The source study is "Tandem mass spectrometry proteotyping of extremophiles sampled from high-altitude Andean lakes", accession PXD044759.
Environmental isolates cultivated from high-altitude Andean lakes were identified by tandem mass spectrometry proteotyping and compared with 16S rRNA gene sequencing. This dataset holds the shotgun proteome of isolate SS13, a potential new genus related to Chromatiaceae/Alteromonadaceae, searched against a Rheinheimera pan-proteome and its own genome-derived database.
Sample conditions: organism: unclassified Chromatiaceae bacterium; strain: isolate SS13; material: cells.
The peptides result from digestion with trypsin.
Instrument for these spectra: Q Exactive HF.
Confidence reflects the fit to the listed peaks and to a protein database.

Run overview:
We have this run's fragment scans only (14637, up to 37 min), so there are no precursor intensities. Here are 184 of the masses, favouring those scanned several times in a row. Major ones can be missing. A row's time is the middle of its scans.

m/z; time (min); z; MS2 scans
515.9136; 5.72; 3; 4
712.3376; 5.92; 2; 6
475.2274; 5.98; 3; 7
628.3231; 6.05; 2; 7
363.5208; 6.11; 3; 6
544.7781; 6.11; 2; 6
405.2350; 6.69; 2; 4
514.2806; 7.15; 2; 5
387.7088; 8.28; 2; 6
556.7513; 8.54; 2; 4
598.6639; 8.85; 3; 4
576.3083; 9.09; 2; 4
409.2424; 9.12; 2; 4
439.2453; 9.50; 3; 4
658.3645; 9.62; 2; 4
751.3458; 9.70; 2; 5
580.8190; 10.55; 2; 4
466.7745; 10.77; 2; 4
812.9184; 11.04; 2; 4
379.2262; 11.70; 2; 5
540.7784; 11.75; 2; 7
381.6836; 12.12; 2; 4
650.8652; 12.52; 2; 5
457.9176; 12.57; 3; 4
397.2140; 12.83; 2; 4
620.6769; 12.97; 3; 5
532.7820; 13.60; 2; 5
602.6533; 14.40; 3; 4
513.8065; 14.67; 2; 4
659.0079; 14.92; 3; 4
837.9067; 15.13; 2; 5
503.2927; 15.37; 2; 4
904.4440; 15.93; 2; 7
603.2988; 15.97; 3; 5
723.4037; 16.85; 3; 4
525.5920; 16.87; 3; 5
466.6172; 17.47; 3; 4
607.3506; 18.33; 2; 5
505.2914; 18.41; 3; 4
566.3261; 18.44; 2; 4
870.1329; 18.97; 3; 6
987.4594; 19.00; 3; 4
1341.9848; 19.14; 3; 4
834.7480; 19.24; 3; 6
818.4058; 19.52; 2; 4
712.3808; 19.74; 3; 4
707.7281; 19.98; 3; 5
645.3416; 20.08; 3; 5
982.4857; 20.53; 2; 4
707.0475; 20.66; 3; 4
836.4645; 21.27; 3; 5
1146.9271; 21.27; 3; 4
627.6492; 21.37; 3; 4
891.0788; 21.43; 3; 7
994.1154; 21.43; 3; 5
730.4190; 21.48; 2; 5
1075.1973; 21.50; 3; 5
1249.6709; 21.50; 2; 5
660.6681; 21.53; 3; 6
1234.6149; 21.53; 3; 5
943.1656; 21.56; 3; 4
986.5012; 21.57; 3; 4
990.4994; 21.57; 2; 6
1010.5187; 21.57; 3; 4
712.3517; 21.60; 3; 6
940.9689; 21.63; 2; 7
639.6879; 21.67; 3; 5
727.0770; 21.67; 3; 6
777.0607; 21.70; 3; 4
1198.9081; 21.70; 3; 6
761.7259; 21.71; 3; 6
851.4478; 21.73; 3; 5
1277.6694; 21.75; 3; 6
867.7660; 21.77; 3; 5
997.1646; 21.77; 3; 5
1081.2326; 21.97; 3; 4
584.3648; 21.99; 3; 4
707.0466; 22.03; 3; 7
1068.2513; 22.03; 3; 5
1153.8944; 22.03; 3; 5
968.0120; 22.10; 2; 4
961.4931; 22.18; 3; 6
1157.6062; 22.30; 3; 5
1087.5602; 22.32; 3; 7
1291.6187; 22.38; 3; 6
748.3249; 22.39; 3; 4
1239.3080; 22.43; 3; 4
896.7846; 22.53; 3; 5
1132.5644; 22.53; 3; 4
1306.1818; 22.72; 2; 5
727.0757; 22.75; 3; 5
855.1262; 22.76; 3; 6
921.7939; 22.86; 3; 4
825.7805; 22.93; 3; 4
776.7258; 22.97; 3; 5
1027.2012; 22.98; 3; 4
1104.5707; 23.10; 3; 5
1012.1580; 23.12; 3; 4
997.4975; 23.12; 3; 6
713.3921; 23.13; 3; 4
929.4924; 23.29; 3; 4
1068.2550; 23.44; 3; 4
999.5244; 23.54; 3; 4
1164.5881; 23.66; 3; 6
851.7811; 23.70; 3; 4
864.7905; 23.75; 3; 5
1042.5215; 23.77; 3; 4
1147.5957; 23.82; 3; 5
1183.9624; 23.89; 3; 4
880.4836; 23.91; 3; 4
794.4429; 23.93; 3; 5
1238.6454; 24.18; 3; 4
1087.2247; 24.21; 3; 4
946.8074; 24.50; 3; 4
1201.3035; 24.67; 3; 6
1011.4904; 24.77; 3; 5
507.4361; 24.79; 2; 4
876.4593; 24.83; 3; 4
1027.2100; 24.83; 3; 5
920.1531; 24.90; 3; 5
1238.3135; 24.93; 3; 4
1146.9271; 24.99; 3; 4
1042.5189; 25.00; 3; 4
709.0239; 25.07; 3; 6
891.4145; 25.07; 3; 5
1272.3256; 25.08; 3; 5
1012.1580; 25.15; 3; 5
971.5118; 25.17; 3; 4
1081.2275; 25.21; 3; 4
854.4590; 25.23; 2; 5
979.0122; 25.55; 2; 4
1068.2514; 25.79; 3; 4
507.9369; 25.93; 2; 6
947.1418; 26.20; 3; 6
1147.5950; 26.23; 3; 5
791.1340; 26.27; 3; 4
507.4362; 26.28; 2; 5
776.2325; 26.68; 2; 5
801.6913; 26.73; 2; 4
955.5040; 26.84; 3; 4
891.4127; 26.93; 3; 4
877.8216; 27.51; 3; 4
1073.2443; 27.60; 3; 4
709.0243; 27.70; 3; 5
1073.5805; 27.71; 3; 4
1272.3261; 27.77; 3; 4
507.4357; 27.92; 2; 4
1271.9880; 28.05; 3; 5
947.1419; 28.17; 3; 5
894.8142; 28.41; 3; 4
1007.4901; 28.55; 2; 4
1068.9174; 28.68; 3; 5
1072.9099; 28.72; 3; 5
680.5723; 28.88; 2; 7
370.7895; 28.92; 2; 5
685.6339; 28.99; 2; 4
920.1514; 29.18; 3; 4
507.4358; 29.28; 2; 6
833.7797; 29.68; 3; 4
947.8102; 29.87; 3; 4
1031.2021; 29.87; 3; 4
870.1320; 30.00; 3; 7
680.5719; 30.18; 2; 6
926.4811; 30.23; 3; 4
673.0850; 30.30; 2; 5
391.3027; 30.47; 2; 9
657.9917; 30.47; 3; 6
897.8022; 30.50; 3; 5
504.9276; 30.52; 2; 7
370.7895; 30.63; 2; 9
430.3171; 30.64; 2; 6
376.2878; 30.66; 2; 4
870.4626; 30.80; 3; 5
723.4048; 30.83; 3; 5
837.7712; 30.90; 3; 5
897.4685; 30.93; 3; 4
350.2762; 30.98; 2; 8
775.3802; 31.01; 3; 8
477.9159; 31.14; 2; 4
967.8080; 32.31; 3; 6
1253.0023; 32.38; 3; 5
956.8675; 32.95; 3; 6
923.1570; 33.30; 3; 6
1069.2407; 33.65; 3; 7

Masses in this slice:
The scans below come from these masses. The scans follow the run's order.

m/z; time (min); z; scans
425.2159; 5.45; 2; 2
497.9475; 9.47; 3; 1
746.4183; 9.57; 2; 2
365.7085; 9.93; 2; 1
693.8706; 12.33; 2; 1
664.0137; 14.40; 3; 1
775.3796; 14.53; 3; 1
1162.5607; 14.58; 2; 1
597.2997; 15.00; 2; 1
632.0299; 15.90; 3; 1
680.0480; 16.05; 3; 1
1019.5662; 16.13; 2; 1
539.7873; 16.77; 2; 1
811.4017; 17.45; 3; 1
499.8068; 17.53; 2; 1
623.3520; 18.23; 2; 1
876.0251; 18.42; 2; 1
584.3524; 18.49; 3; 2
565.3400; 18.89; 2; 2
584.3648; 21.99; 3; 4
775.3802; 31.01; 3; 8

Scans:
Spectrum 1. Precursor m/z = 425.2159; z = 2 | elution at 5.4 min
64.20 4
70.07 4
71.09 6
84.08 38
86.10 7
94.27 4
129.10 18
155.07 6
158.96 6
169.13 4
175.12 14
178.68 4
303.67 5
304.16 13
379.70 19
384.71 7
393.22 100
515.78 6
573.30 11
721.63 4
Suggested sequence: not identified

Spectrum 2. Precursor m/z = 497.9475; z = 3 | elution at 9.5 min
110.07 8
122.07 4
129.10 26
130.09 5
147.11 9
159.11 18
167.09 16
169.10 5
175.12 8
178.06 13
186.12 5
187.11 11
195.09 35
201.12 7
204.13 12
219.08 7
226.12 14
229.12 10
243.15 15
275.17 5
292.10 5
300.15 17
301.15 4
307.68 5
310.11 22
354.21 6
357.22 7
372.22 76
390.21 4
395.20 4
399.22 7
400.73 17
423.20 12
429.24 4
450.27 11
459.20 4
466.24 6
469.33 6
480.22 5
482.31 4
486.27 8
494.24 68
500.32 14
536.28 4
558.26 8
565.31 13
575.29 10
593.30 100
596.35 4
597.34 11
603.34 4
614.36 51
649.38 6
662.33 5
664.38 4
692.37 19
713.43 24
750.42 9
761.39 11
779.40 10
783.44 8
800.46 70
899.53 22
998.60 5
Suggested sequence: GHDLAVVSVNKPAGK - 0.99
Matched peaks: [(147.11, "y1"), (204.13, "y2"), (275.17, "y3"), (372.22, "y4"), (500.32, "y5"), (614.36, "y6"), (307.68, "y6 2+"), (713.43, "y7"), (357.22, "y7 2+"), (800.46, "y8"), (400.73, "y8 2+"), (899.53, "y9"), (450.27, "y9 2+"), (998.60, "y10"), (649.38, "y13 2+"), (195.09, "b2"), (310.11, "b3"), (423.20, "b4"), (494.24, "b5"), (593.30, "b6"), (692.37, "b7"), (779.40, "b8"), (390.21, "b8 2+"), (129.10, "y1-H2O"), (130.09, "y1-NH3"), (186.12, "y2-H2O"), (187.11, "y2-NH3"), (354.21, "y4-H2O"), (597.34, "y6-NH3"), (783.44, "y8-NH3"), (292.10, "b3-H2O"), (575.29, "b6-H2O"), (761.39, "b8-H2O"), (167.09, "a2"), (395.20, "a4"), (466.24, "a5"), (565.31, "a6"), (664.38, "a7"), (169.10, "int PA"), (201.12, "int DL-CO"), (226.12, "int PAG"), (229.12, "int DL"), (243.15, "int NK"), (300.15, "int DLA"), (301.15, "int SVN"), (399.22, "int DLAV"), (429.24, "int SVNK"), (110.07, "imm H")]

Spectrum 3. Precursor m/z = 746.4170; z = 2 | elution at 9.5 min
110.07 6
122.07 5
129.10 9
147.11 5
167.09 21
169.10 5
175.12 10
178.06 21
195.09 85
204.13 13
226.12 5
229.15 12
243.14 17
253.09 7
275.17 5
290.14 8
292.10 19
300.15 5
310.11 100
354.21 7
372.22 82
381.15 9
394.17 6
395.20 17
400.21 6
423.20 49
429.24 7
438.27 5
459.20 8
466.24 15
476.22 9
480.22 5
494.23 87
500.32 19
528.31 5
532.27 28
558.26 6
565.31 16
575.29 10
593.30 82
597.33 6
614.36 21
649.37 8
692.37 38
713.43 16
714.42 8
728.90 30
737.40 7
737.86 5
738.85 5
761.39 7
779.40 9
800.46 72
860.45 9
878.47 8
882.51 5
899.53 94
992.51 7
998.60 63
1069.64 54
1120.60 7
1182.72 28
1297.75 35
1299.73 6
The same neutral mass as scan 2, at another charge and at about the same time. Shared peaks include scan 2's y4, y5, y6, y7, y8, y9, y10 and y13 2+.
Suggested sequence: GHDLAVVSVNKPAGK - 0.99
Matched peaks: [(147.11, "y1"), (204.13, "y2"), (275.17, "y3"), (372.22, "y4"), (500.32, "y5"), (614.36, "y6"), (713.43, "y7"), (800.46, "y8"), (899.53, "y9"), (998.60, "y10"), (1069.64, "y11"), (1182.72, "y12"), (1297.75, "y13"), (649.37, "y13 2+"), (195.09, "b2"), (310.11, "b3"), (423.20, "b4"), (494.23, "b5"), (593.30, "b6"), (692.37, "b7"), (779.40, "b8"), (878.47, "b9"), (992.51, "b10"), (1120.60, "b11"), (129.10, "y1-H2O"), (354.21, "y4-H2O"), (597.33, "y6-NH3"), (882.51, "y9-NH3"), (292.10, "b3-H2O"), (476.22, "b5-H2O"), (575.29, "b6-H2O"), (761.39, "b8-H2O"), (860.45, "b9-H2O"), (167.09, "a2"), (395.20, "a4"), (466.24, "a5"), (565.31, "a6"), (169.10, "int PA"), (226.12, "int PAG"), (243.14, "int NK"), (253.09, "int HD"), (300.15, "int DLA"), (110.07, "imm H")]

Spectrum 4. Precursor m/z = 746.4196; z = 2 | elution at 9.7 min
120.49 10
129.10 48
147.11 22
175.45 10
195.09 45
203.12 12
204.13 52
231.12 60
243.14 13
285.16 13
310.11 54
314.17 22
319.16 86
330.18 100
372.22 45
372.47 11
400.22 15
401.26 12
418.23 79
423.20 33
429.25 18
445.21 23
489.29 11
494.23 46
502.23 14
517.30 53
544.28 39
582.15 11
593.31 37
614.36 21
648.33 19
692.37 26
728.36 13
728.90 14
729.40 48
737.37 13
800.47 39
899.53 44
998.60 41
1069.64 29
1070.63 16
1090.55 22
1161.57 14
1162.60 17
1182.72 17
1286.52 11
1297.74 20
Same neutral mass as scan 2, at another charge and at about the same time. Shared peaks include scan 2's b7, y1, y2, y4, y6, y8, y9 and y10.
Suggested sequence: GHDLAVVSVNKPAGK - 0.99
Matched peaks: [(147.11, "y1"), (204.13, "y2"), (372.22, "y4"), (614.36, "y6"), (800.47, "y8"), (899.53, "y9"), (998.60, "y10"), (1069.64, "y11"), (1182.72, "y12"), (1297.74, "y13"), (195.09, "b2"), (310.11, "b3"), (423.20, "b4"), (494.23, "b5"), (593.31, "b6"), (692.37, "b7"), (129.10, "y1-H2O"), (243.14, "int NK"), (400.22, "int VSVN")]

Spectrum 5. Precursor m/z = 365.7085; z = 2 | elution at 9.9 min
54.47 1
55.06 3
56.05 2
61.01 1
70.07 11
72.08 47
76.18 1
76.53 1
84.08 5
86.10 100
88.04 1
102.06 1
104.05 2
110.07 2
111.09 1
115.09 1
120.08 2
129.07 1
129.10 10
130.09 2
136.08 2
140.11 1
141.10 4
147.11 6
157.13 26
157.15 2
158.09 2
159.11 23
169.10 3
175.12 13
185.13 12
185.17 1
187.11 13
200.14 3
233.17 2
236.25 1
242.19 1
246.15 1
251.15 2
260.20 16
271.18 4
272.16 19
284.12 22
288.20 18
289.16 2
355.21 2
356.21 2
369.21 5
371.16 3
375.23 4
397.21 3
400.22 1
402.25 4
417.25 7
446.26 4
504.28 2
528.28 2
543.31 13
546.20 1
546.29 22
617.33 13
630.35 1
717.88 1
Suggested sequence: LASPNTK - 0.50
Matched peaks: [(147.11, "y1"), (546.29, "y5"), (617.33, "y6"), (185.13, "b2"), (272.16, "b3"), (369.21, "b4"), (129.10, "y1-H2O"), (130.09, "y1-NH3"), (528.28, "y5-H2O"), (157.13, "a2"), (70.07, "imm P"), (84.08, "imm K-NH3"), (86.10, "imm L/I")]

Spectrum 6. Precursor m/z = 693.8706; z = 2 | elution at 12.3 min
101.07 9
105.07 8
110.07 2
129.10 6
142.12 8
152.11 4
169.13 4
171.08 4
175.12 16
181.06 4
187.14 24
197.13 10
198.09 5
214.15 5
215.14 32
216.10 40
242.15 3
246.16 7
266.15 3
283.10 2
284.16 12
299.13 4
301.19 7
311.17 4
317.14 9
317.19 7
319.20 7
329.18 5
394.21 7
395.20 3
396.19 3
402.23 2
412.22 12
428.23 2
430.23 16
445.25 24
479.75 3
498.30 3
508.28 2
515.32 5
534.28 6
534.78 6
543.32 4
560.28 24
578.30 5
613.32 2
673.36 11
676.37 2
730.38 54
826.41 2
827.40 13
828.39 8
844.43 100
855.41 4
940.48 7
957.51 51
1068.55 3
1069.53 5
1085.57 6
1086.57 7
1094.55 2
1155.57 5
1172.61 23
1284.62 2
Suggested sequence: LTSQINGLDQAAR - 0.99
Matched peaks: [(175.12, "y1"), (246.16, "y2"), (317.19, "y3"), (445.25, "y4"), (560.28, "y5"), (673.36, "y6"), (730.38, "y7"), (844.43, "y8"), (957.51, "y9"), (1085.57, "y10"), (1172.61, "y11"), (215.14, "b2"), (430.23, "b4"), (428.23, "y4-NH3"), (826.41, "y8-H2O"), (827.40, "y8-NH3"), (940.48, "y9-NH3"), (1068.55, "y10-NH3"), (534.28, "y10-H2O 2+"), (534.78, "y10-NH3 2+"), (1155.57, "y11-NH3"), (197.13, "b2-H2O"), (284.16, "b3-H2O"), (412.22, "b4-H2O"), (187.14, "a2"), (402.23, "a4"), (198.09, "int SQ-H2O"), (214.15, "int QI-CO"), (216.10, "int SQ"), (242.15, "int QI"), (299.13, "int TSQ-H2O"), (311.17, "int SQI-H2O"), (317.14, "int TSQ"), (329.18, "int SQI"), (101.07, "imm Q"), (1086.57, "y10 isotope")]

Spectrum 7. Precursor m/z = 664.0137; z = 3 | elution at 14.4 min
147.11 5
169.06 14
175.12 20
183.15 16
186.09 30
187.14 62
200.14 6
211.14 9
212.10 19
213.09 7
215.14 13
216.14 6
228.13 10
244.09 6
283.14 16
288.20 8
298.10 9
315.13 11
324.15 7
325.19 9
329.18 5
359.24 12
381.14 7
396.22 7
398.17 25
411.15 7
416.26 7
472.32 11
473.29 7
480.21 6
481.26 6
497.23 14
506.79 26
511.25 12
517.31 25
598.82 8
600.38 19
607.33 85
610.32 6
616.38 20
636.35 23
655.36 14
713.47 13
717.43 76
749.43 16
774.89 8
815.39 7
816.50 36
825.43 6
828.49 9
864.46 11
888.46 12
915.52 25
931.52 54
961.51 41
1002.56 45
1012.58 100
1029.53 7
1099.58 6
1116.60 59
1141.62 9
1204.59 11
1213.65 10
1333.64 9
Suggested sequence: TINLSKENEPDIYNAIR - 0.99
Matched peaks: [(175.12, "y1"), (288.20, "y2"), (359.24, "y3"), (473.29, "y4"), (636.35, "y5"), (749.43, "y6"), (864.46, "y7"), (961.51, "y8"), (481.26, "y8 2+"), (1204.59, "y10"), (1333.64, "y11"), (774.89, "y13 2+"), (888.46, "y15 2+"), (215.14, "b2"), (329.18, "b3"), (1029.53, "b9"), (187.14, "a2")]

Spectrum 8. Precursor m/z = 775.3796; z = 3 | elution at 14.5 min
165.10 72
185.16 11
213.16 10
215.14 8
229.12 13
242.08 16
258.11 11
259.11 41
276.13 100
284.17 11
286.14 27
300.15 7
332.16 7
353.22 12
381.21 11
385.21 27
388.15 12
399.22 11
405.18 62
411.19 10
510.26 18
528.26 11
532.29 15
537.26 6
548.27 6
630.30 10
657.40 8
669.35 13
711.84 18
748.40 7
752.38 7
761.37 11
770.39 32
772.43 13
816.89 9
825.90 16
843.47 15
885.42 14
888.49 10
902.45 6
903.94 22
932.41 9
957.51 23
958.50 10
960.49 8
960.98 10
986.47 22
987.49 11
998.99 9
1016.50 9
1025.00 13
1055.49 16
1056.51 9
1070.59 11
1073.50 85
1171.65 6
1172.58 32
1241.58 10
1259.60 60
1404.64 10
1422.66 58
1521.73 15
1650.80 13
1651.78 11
Suggested sequence: FQEIGVEVYSVSTDTHFTHK - 0.99
Matched peaks: [(284.17, "y2"), (532.29, "y4"), (669.35, "y5"), (770.39, "y6"), (885.42, "y7"), (986.47, "y8"), (1073.50, "y9"), (537.26, "y9 2+"), (1172.58, "y10"), (1259.60, "y11"), (630.30, "y11 2+"), (1422.66, "y12"), (711.84, "y12 2+"), (1521.73, "y13"), (761.37, "y13 2+"), (825.90, "y14 2+"), (903.94, "y16 2+"), (960.49, "y17 2+"), (1025.00, "y18 2+"), (276.13, "b2"), (405.18, "b3"), (902.45, "b8"), (752.38, "y6-H2O"), (1055.49, "y9-H2O"), (1241.58, "y11-H2O"), (1404.64, "y12-H2O"), (816.89, "y14-H2O 2+"), (259.11, "b2-NH3"), (388.15, "b3-NH3"), (229.12, "int VE"), (258.11, "int QE"), (286.14, "int GVE"), (300.15, "int EIG"), (385.21, "int GVEV"), (399.22, "int EIGV"), (960.98, "y17 2+ isotope")]

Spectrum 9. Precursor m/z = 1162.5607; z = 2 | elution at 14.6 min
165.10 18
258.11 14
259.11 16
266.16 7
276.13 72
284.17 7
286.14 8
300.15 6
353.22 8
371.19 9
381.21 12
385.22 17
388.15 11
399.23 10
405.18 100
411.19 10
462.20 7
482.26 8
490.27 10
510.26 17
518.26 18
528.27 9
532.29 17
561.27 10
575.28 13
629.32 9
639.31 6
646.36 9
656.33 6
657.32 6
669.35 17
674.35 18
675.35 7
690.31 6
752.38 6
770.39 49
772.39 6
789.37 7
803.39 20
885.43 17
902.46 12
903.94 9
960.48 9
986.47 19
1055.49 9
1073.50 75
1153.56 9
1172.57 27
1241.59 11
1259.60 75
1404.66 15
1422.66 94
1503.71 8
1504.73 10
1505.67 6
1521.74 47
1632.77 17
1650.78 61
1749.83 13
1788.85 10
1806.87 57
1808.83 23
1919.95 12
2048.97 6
Same neutral mass as scan 8, at another charge and at about the same time. Shared peaks include scan 8's y8, y9, y10, y11, y12, y13, y16 2+ and y17 2+.
Suggested sequence: FQEIGVEVYSVSTDTHFTHK - 0.99
Matched peaks: [(284.17, "y2"), (385.22, "y3"), (532.29, "y4"), (669.35, "y5"), (770.39, "y6"), (885.43, "y7"), (986.47, "y8"), (1073.50, "y9"), (1172.57, "y10"), (1259.60, "y11"), (1422.66, "y12"), (1521.74, "y13"), (1650.78, "y14"), (1806.87, "y16"), (903.94, "y16 2+"), (1919.95, "y17"), (960.48, "y17 2+"), (2048.97, "y18"), (276.13, "b2"), (405.18, "b3"), (518.26, "b4"), (575.28, "b5"), (674.35, "b6"), (803.39, "b7"), (902.46, "b8"), (266.16, "y2-H2O"), (752.38, "y6-H2O"), (1055.49, "y9-H2O"), (1241.59, "y11-H2O"), (1404.66, "y12-H2O"), (1503.71, "y13-H2O"), (1632.77, "y14-H2O"), (1788.85, "y16-H2O"), (259.11, "b2-NH3"), (388.15, "b3-NH3"), (657.32, "b6-NH3"), (490.27, "a4"), (1153.56, "p-H2O 2+"), (258.11, "int QE"), (286.14, "int GVE"), (300.15, "int EIG"), (399.23, "int EIGV")]

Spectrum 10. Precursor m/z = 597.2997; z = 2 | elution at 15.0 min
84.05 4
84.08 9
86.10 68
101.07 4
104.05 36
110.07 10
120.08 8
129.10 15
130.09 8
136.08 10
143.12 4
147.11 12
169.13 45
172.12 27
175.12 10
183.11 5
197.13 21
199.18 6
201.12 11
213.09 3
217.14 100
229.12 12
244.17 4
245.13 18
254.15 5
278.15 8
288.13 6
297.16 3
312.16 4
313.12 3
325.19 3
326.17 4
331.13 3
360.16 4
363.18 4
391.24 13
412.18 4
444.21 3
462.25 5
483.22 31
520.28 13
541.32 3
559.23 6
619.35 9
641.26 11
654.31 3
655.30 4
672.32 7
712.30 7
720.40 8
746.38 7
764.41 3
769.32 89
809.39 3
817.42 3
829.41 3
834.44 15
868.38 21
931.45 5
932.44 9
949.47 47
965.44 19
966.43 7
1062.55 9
Suggested sequence: MLDNTVELMK - 0.99
Matched peaks: [(147.11, "y1"), (278.15, "y2"), (391.24, "y3"), (520.28, "y4"), (619.35, "y5"), (720.40, "y6"), (834.44, "y7"), (949.47, "y8"), (1062.55, "y9"), (245.13, "b2"), (360.16, "b3"), (129.10, "y1-H2O"), (130.09, "y1-NH3"), (817.42, "y7-NH3"), (931.45, "y8-H2O"), (932.44, "y8-NH3"), (217.14, "a2"), (183.11, "int TV-H2O"), (201.12, "int TV"), (229.12, "int LD"), (331.13, "int DNT"), (444.21, "int LDNT"), (84.05, "imm E-H2O"), (84.08, "imm K-NH3"), (86.10, "imm L/I"), (104.05, "imm M")]

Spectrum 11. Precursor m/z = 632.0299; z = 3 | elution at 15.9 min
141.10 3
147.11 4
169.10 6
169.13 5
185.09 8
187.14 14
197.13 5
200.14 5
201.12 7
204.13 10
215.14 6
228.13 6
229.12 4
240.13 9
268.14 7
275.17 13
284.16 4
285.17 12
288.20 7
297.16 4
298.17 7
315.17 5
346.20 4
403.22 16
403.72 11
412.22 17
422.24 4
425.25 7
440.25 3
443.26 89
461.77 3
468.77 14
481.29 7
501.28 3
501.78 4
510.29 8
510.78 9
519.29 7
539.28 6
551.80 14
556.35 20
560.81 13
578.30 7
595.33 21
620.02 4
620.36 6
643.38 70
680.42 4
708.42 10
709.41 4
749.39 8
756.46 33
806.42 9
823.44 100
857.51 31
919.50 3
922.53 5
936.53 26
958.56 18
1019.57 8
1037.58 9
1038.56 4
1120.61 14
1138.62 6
Suggested sequence: QRPVNLDLTSISLPAAAK - 0.60; or QRPVNLDLSTISLPAAAK - 0.15
The peaks leave doubt about the order of one residue pair.
Matched peaks (first sequence): [(147.11, "y1"), (857.51, "y9"), (958.56, "y10"), (285.17, "b2"), (481.29, "b4"), (595.33, "b5"), (298.17, "b5 2+"), (708.42, "b6"), (823.44, "b7"), (412.22, "b7 2+"), (936.53, "b8"), (468.77, "b8 2+"), (1037.58, "b9"), (519.29, "b9 2+"), (200.14, "y2-H2O"), (201.12, "y2-NH3"), (440.25, "y5-NH3"), (268.14, "b2-NH3"), (578.30, "b5-NH3"), (806.42, "b7-NH3"), (403.22, "b7-H2O 2+"), (403.72, "b7-NH3 2+"), (919.50, "b8-NH3"), (1019.57, "b9-H2O"), (510.29, "b9-H2O 2+"), (510.78, "b9-NH3 2+"), (680.42, "a6"), (141.10, "int PA-CO"), (169.10, "int PA"), (169.13, "int PV-CO"), (187.14, "int LT-CO"), (197.13, "int PV"), (215.14, "int LT"), (228.13, "int NL"), (229.12, "int LD"), (240.13, "int PAA"), (539.28, "int PVNLD")]

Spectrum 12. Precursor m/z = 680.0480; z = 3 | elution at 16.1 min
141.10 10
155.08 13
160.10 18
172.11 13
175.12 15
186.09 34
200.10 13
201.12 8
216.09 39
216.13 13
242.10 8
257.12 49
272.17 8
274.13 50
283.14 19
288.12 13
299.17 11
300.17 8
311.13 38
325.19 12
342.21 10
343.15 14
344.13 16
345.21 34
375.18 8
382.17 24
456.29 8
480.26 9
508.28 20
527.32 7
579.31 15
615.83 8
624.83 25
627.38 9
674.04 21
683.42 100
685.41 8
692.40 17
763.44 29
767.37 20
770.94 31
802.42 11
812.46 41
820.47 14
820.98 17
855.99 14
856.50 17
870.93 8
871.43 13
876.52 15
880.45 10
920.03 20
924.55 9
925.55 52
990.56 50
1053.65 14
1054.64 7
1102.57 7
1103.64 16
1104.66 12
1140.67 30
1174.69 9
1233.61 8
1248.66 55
Suggested sequence: QAGAAVTADISKLEPGQLIR - 0.99
Matched peaks: [(175.12, "y1"), (683.42, "y6"), (342.21, "y6 2+"), (812.46, "y7"), (925.55, "y8"), (1053.65, "y9"), (527.32, "y9 2+"), (1140.67, "y10"), (627.38, "y11 2+"), (770.94, "y14 2+"), (820.47, "y15 2+"), (855.99, "y16 2+"), (920.03, "y18 2+"), (200.10, "b2"), (257.12, "b3"), (311.13, "b4-NH3"), (382.17, "b5-NH3"), (480.26, "b6-H2O"), (767.37, "b9-H2O"), (880.45, "b10-H2O"), (172.11, "a2"), (674.04, "p-H2O 3+"), (155.08, "int PG"), (186.09, "int GQ"), (201.12, "int VT"), (216.13, "int SK"), (283.14, "int PGQ"), (288.12, "int TAD"), (299.17, "int GQL"), (820.98, "y15 2+ isotope")]

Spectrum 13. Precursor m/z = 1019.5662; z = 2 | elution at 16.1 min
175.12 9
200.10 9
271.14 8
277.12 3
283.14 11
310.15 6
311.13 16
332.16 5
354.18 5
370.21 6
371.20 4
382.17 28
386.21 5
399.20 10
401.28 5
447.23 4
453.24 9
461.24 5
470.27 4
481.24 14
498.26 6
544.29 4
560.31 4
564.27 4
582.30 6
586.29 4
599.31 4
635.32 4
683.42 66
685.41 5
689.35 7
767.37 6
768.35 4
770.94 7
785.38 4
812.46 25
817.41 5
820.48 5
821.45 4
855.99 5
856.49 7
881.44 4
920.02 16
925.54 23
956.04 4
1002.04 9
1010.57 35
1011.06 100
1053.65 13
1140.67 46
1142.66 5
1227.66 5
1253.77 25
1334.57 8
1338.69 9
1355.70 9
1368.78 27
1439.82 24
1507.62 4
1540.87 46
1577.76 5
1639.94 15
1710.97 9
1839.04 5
Same neutral mass as scan 12, in a different charge state and at about the same time. The peaks in common include scan 12's y7, y8, y9, y10, y14 2+, y15 2+, y16 2+ and y18 2+.
Suggested sequence: QAGAAVTADISKLEPGQLIR - 0.99
Matched peaks: [(175.12, "y1"), (401.28, "y3"), (683.42, "y6"), (812.46, "y7"), (925.54, "y8"), (1053.65, "y9"), (1140.67, "y10"), (1253.77, "y11"), (1368.78, "y12"), (1439.82, "y13"), (1540.87, "y14"), (770.94, "y14 2+"), (1639.94, "y15"), (820.48, "y15 2+"), (1710.97, "y16"), (855.99, "y16 2+"), (1839.04, "y18"), (920.02, "y18 2+"), (200.10, "b2"), (399.20, "b5"), (498.26, "b6"), (599.31, "b7"), (785.38, "b9"), (1355.70, "b14"), (310.15, "b4-H2O"), (311.13, "b4-NH3"), (382.17, "b5-NH3"), (481.24, "b6-NH3"), (582.30, "b7-NH3"), (767.37, "b9-H2O"), (768.35, "b9-NH3"), (881.44, "b10-NH3"), (1338.69, "b14-NH3"), (371.20, "a5"), (470.27, "a6"), (1010.57, "p-H2O 2+"), (1011.06, "p-NH3 2+"), (271.14, "int AGAA"), (283.14, "int PGQ"), (856.49, "y16 2+ isotope")]

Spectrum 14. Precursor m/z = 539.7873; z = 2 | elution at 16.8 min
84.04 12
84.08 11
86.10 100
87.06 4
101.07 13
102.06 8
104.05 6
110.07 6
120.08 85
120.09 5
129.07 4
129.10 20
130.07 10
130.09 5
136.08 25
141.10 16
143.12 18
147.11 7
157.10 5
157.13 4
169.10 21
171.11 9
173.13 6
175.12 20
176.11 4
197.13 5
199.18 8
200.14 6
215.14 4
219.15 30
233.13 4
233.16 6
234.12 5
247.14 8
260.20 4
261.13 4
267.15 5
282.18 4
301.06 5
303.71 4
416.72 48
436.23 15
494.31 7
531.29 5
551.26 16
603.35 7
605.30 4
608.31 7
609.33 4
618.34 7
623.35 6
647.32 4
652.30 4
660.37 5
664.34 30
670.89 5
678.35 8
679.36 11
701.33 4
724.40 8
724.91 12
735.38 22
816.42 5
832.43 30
Suggested sequence: VFPAIDFNR - 0.90
Matched peaks: [(175.12, "y1"), (436.23, "y3"), (551.26, "y4"), (664.34, "y5"), (735.38, "y6"), (832.43, "y7"), (416.72, "y7 2+"), (247.14, "b2"), (647.32, "y5-NH3"), (219.15, "a2"), (141.10, "int PA-CO"), (169.10, "int PA"), (282.18, "int PAI"), (86.10, "imm L/I"), (87.06, "imm N"), (120.08, "imm F")]

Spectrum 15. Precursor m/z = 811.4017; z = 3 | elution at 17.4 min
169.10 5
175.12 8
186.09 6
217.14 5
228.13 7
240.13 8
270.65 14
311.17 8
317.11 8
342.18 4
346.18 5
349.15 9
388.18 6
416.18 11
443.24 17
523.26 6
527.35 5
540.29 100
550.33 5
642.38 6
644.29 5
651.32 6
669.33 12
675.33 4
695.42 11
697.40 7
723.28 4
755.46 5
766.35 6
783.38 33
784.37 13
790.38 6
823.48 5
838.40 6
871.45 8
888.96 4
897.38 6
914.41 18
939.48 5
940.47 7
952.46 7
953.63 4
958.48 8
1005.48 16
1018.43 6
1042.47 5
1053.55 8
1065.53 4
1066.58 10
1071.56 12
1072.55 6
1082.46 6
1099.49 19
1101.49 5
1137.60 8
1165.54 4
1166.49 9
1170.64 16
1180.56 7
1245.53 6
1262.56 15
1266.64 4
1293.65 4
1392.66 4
Suggested sequence: DSNVLDKVSLVYGQMNEPPGNR - 0.65; or DSNVIDKVSLVYGQMNEPPGNR - 0.30
Mass alone cannot separate the I and L versions.
Matched peaks (first sequence): [(175.12, "y1"), (346.18, "y3"), (443.24, "y4"), (540.29, "y5"), (270.65, "y5 2+"), (669.33, "y6"), (783.38, "y7"), (914.41, "y8"), (1042.47, "y9"), (1099.49, "y10"), (1262.56, "y11"), (952.46, "y17 2+"), (317.11, "b3"), (416.18, "b4"), (644.29, "b6"), (871.45, "b8"), (958.48, "b9"), (1071.56, "b10"), (1170.64, "b11"), (523.26, "y5-NH3"), (651.32, "y6-H2O"), (766.35, "y7-NH3"), (897.38, "y8-NH3"), (1082.46, "y10-NH3"), (1245.53, "y11-NH3"), (940.47, "b9-H2O"), (1053.55, "b10-H2O"), (388.18, "a4"), (186.09, "int GQ"), (349.15, "int YGQ")]

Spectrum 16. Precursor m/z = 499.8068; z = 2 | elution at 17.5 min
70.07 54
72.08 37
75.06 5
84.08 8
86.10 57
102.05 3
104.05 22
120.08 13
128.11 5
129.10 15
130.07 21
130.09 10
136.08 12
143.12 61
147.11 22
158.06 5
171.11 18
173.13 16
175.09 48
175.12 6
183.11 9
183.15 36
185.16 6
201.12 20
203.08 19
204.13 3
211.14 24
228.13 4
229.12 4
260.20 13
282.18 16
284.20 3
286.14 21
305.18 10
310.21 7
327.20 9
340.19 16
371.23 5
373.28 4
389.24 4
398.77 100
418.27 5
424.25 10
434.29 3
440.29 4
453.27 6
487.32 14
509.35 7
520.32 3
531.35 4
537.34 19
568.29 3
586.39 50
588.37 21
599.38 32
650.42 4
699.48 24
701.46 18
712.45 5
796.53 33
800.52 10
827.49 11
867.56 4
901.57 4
Suggested sequence: MAPLVNLLK - 0.99
Matched peaks: [(147.11, "y1"), (260.20, "y2"), (373.28, "y3"), (487.32, "y4"), (586.39, "y5"), (699.48, "y6"), (796.53, "y7"), (398.77, "y7 2+"), (867.56, "y8"), (434.29, "y8 2+"), (203.08, "b2"), (129.10, "y1-H2O"), (130.09, "y1-NH3"), (175.09, "a2"), (183.15, "int PL-CO"), (211.14, "int PL"), (228.13, "int NL"), (282.18, "int APL"), (310.21, "int PLV"), (327.20, "int LVN"), (424.25, "int PLVN"), (440.29, "int LVNL"), (537.34, "int PLVNL"), (650.42, "int PLVNLL"), (70.07, "imm P"), (72.08, "imm V"), (84.08, "imm K-NH3"), (86.10, "imm L/I"), (104.05, "imm M")]

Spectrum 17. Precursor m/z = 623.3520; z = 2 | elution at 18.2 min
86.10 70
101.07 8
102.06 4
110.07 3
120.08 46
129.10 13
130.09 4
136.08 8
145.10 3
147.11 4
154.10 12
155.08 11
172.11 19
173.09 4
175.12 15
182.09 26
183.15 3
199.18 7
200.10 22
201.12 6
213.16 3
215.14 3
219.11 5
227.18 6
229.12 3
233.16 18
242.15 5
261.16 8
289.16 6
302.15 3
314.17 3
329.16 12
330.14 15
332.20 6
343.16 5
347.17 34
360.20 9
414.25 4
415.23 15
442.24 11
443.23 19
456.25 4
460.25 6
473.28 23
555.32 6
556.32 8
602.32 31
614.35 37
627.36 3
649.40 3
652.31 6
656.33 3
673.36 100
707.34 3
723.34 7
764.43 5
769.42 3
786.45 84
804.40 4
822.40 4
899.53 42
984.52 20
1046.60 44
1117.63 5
Suggested sequence: QAFLLAELANR - 0.99
Matched peaks: [(175.12, "y1"), (289.16, "y2"), (360.20, "y3"), (473.28, "y4"), (602.32, "y5"), (673.36, "y6"), (786.45, "y7"), (899.53, "y8"), (1046.60, "y9"), (1117.63, "y10"), (200.10, "b2"), (347.17, "b3"), (460.25, "b4"), (656.33, "y6-NH3"), (769.42, "y7-NH3"), (182.09, "b2-H2O"), (329.16, "b3-H2O"), (330.14, "b3-NH3"), (442.24, "b4-H2O"), (443.23, "b4-NH3"), (555.32, "b5-H2O"), (556.32, "b5-NH3"), (101.07, "a1"), (172.11, "a2"), (614.35, "p-H2O 2+"), (199.18, "int LL-CO"), (219.11, "int AF"), (227.18, "int LL"), (233.16, "int FL-CO"), (261.16, "int FL"), (314.17, "int LAE"), (332.20, "int AFL"), (86.10, "imm L/I"), (102.06, "imm E"), (120.08, "imm F")]

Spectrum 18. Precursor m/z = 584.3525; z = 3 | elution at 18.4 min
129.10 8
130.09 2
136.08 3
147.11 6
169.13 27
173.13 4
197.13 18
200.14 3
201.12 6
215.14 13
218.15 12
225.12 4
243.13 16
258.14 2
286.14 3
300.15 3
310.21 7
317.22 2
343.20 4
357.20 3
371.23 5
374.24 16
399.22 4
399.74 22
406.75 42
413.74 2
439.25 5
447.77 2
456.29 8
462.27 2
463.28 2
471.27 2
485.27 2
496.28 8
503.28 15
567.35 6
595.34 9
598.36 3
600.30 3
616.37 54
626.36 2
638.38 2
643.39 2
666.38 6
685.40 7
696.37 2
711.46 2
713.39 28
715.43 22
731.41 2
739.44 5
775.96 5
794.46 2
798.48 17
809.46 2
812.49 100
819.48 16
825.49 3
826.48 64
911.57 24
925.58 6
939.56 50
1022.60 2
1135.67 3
Suggested sequence: ISNIRELLPVLEGVAK - 0.99
Matched peaks: [(147.11, "y1"), (218.15, "y2"), (317.22, "y3"), (374.24, "y4"), (503.28, "y5"), (616.37, "y6"), (715.43, "y7"), (812.49, "y8"), (406.75, "y8 2+"), (925.58, "y9"), (463.28, "y9 2+"), (775.96, "y14 2+"), (819.48, "y15 2+"), (201.12, "b2"), (713.39, "b6"), (357.20, "b6 2+"), (826.48, "b7"), (413.74, "b7 2+"), (939.56, "b8"), (129.10, "y1-H2O"), (130.09, "y1-NH3"), (200.14, "y2-H2O"), (485.27, "y5-H2O"), (696.37, "b6-NH3"), (809.46, "b7-NH3"), (173.13, "a2"), (685.40, "a6"), (798.48, "a7"), (911.57, "a8"), (169.13, "int PV-CO"), (197.13, "int PV"), (215.14, "int EL-CO"), (225.12, "int EL-H2O"), (243.13, "int EL"), (286.14, "int EGV"), (300.15, "int LEG"), (310.21, "int LPV"), (399.22, "int VLEG"), (439.25, "int PVLE"), (471.27, "int SNIR"), (496.28, "int PVLEG"), (595.34, "int PVLEGV")]

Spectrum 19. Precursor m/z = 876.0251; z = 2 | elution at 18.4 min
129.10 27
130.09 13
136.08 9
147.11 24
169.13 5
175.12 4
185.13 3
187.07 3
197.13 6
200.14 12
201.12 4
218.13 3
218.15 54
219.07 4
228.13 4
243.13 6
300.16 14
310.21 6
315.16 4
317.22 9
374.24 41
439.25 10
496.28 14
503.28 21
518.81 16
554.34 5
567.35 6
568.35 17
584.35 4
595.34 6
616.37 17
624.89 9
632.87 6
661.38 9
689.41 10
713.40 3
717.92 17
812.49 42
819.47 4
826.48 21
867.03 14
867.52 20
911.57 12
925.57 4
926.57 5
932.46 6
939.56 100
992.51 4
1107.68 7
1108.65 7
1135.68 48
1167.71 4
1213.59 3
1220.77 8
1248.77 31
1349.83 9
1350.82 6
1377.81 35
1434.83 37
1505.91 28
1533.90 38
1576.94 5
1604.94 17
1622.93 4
The same neutral mass as scan 18, in a different charge state and at about the same time. The peaks in common include that scan's y1, y2, y3, y4, y5, y6, y8 and y9.
Suggested sequence: ISNIRELLPVLEGVAK - 0.99
Matched peaks: [(147.11, "y1"), (218.15, "y2"), (317.22, "y3"), (374.24, "y4"), (503.28, "y5"), (616.37, "y6"), (812.49, "y8"), (925.57, "y9"), (201.12, "b2"), (315.16, "b3"), (584.35, "b5"), (713.40, "b6"), (826.48, "b7"), (939.56, "b8"), (518.81, "b9 2+"), (1135.68, "b10"), (568.35, "b10 2+"), (1248.77, "b11"), (624.89, "b11 2+"), (1377.81, "b12"), (689.41, "b12 2+"), (1434.83, "b13"), (717.92, "b13 2+"), (1533.90, "b14"), (1604.94, "b15"), (129.10, "y1-H2O"), (130.09, "y1-NH3"), (200.14, "y2-H2O"), (911.57, "a8"), (1220.77, "a11"), (1505.91, "a14"), (1576.94, "a15"), (867.03, "p-H2O 2+"), (867.52, "p-NH3 2+"), (169.13, "int PV-CO"), (187.07, "int EG"), (197.13, "int PV"), (228.13, "int NI"), (243.13, "int EL"), (300.16, "int LEG"), (310.21, "int LPV"), (439.25, "int PVLE"), (496.28, "int PVLEG"), (595.34, "int PVLEGV")]

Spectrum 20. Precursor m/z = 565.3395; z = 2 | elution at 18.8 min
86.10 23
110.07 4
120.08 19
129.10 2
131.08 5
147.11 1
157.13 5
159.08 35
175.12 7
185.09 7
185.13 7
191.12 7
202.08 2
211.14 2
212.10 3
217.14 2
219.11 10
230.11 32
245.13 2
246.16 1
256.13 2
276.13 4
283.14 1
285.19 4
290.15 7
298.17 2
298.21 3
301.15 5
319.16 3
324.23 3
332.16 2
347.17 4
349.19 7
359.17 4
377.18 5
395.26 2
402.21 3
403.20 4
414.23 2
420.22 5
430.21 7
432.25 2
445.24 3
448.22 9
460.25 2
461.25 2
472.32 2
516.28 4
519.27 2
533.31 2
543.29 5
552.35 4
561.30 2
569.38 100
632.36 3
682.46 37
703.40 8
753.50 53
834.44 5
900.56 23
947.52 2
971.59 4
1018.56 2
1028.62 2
Suggested sequence: TGAFALPLLAR - 0.99
Matched peaks: [(175.12, "y1"), (246.16, "y2"), (472.32, "y4"), (569.38, "y5"), (285.19, "y5 2+"), (682.46, "y6"), (753.50, "y7"), (900.56, "y8"), (971.59, "y9"), (1028.62, "y10"), (159.08, "b2"), (230.11, "b3"), (377.18, "b4"), (448.22, "b5"), (561.30, "b6"), (552.35, "y5-NH3"), (212.10, "b3-H2O"), (359.17, "b4-H2O"), (430.21, "b5-H2O"), (543.29, "b6-H2O"), (131.08, "a2"), (349.19, "a4"), (420.22, "a5"), (533.31, "a6"), (157.13, "int AL-CO"), (185.13, "int AL"), (191.12, "int AF-CO"), (211.14, "int LP"), (219.11, "int AF"), (276.13, "int GAF"), (290.15, "int AFA"), (298.21, "int LLA"), (324.23, "int LPL"), (347.17, "int GAFA"), (395.26, "int ALPL"), (86.10, "imm L/I"), (120.08, "imm F")]

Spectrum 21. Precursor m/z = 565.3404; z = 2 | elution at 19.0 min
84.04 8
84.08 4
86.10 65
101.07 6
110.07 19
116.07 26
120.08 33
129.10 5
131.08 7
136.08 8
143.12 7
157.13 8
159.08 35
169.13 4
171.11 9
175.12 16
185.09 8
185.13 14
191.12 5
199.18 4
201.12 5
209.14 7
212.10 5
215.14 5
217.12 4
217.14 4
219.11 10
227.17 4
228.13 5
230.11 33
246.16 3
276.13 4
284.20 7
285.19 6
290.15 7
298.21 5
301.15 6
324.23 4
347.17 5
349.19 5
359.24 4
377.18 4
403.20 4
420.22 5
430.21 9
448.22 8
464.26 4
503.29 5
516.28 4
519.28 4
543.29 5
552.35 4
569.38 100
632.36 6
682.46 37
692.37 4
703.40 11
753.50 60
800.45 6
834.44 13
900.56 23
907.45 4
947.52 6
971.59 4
The same precursor as scan 20 and at about the same time. Shared peaks include scan 20's b5, y1, y2, y5, y5 2+, y6, y7 and y8.
Suggested sequence: TGAFALPLLAR - 0.99
Matched peaks: [(175.12, "y1"), (246.16, "y2"), (359.24, "y3"), (569.38, "y5"), (285.19, "y5 2+"), (682.46, "y6"), (753.50, "y7"), (900.56, "y8"), (159.08, "b2"), (230.11, "b3"), (377.18, "b4"), (448.22, "b5"), (552.35, "y5-NH3"), (212.10, "b3-H2O"), (430.21, "b5-H2O"), (543.29, "b6-H2O"), (131.08, "a2"), (349.19, "a4"), (420.22, "a5"), (157.13, "int AL-CO"), (185.13, "int AL"), (191.12, "int AF-CO"), (199.18, "int LL-CO"), (219.11, "int AF"), (227.17, "int LL"), (276.13, "int GAF"), (290.15, "int AFA"), (298.21, "int LLA"), (324.23, "int LPL"), (347.17, "int GAFA"), (86.10, "imm L/I"), (120.08, "imm F")]

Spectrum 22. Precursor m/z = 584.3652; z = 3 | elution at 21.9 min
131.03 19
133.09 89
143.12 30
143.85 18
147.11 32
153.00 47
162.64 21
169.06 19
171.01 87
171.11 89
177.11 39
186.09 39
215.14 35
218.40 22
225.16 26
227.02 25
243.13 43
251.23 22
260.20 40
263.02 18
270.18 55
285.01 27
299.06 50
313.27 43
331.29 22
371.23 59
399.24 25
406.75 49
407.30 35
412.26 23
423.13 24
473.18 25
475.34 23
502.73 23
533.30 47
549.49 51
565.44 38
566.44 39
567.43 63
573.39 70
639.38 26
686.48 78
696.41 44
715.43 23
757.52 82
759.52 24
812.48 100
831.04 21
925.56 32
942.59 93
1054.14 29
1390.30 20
Suggested sequence: VAVLGAAGGIGQALSLLLK - 0.99
Matched peaks: [(147.11, "y1"), (260.20, "y2"), (573.39, "y5"), (686.48, "y6"), (757.52, "y7"), (942.59, "y9"), (171.11, "b2"), (270.18, "b3"), (639.38, "b8"), (696.41, "b9"), (925.56, "y9-NH3"), (143.12, "a2"), (186.09, "int AGG")]

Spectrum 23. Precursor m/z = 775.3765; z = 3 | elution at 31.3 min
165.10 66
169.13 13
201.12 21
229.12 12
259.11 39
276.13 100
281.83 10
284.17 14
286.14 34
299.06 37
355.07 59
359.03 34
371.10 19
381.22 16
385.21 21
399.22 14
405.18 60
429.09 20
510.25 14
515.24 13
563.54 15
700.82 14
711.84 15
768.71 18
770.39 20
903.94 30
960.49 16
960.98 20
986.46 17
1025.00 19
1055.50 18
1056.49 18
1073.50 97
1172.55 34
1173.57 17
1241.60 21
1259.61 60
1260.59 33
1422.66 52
Same neutral mass as scan 9, at another charge, but 17 min later. The peaks in common include that scan's y6, y8, y9, y10, y11, y12, y16 2+ and y17 2+.
Suggested sequence: FQEIGVEVYSVSTDTHFTHK - 0.99
Matched peaks: [(284.17, "y2"), (385.21, "y3"), (770.39, "y6"), (986.46, "y8"), (1073.50, "y9"), (1172.55, "y10"), (1259.61, "y11"), (1422.66, "y12"), (711.84, "y12 2+"), (903.94, "y16 2+"), (960.49, "y17 2+"), (1025.00, "y18 2+"), (276.13, "b2"), (405.18, "b3"), (1055.50, "y9-H2O"), (1056.49, "y9-NH3"), (1241.60, "y11-H2O"), (259.11, "b2-NH3"), (201.12, "int VE-CO"), (229.12, "int VE"), (286.14, "int GVE"), (399.22, "int EIGV")]

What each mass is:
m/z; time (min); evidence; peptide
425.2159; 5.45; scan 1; unknown
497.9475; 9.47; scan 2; GHDLAVVSVNKPAGK
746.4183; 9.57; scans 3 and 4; GHDLAVVSVNKPAGK
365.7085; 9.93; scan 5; LASPNTK (uncertain)
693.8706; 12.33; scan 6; LTSQINGLDQAAR
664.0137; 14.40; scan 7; TINLSKENEPDIYNAIR
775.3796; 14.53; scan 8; FQEIGVEVYSVSTDTHFTHK
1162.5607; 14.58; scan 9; FQEIGVEVYSVSTDTHFTHK
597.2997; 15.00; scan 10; MLDNTVELMK
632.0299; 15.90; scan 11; QRPVNLDLTSISLPAAAK (uncertain)
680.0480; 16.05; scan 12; QAGAAVTADISKLEPGQLIR
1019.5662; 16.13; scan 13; QAGAAVTADISKLEPGQLIR
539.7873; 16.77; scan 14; VFPAIDFNR
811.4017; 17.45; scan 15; DSNVLDKVSLVYGQMNEPPGNR (I or L uncertain)
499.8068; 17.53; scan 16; MAPLVNLLK
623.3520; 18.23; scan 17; QAFLLAELANR
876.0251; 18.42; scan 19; ISNIRELLPVLEGVAK
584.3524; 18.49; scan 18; ISNIRELLPVLEGVAK
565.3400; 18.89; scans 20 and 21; TGAFALPLLAR
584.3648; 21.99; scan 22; VAVLGAAGGIGQALSLLLK
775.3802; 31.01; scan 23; FQEIGVEVYSVSTDTHFTHK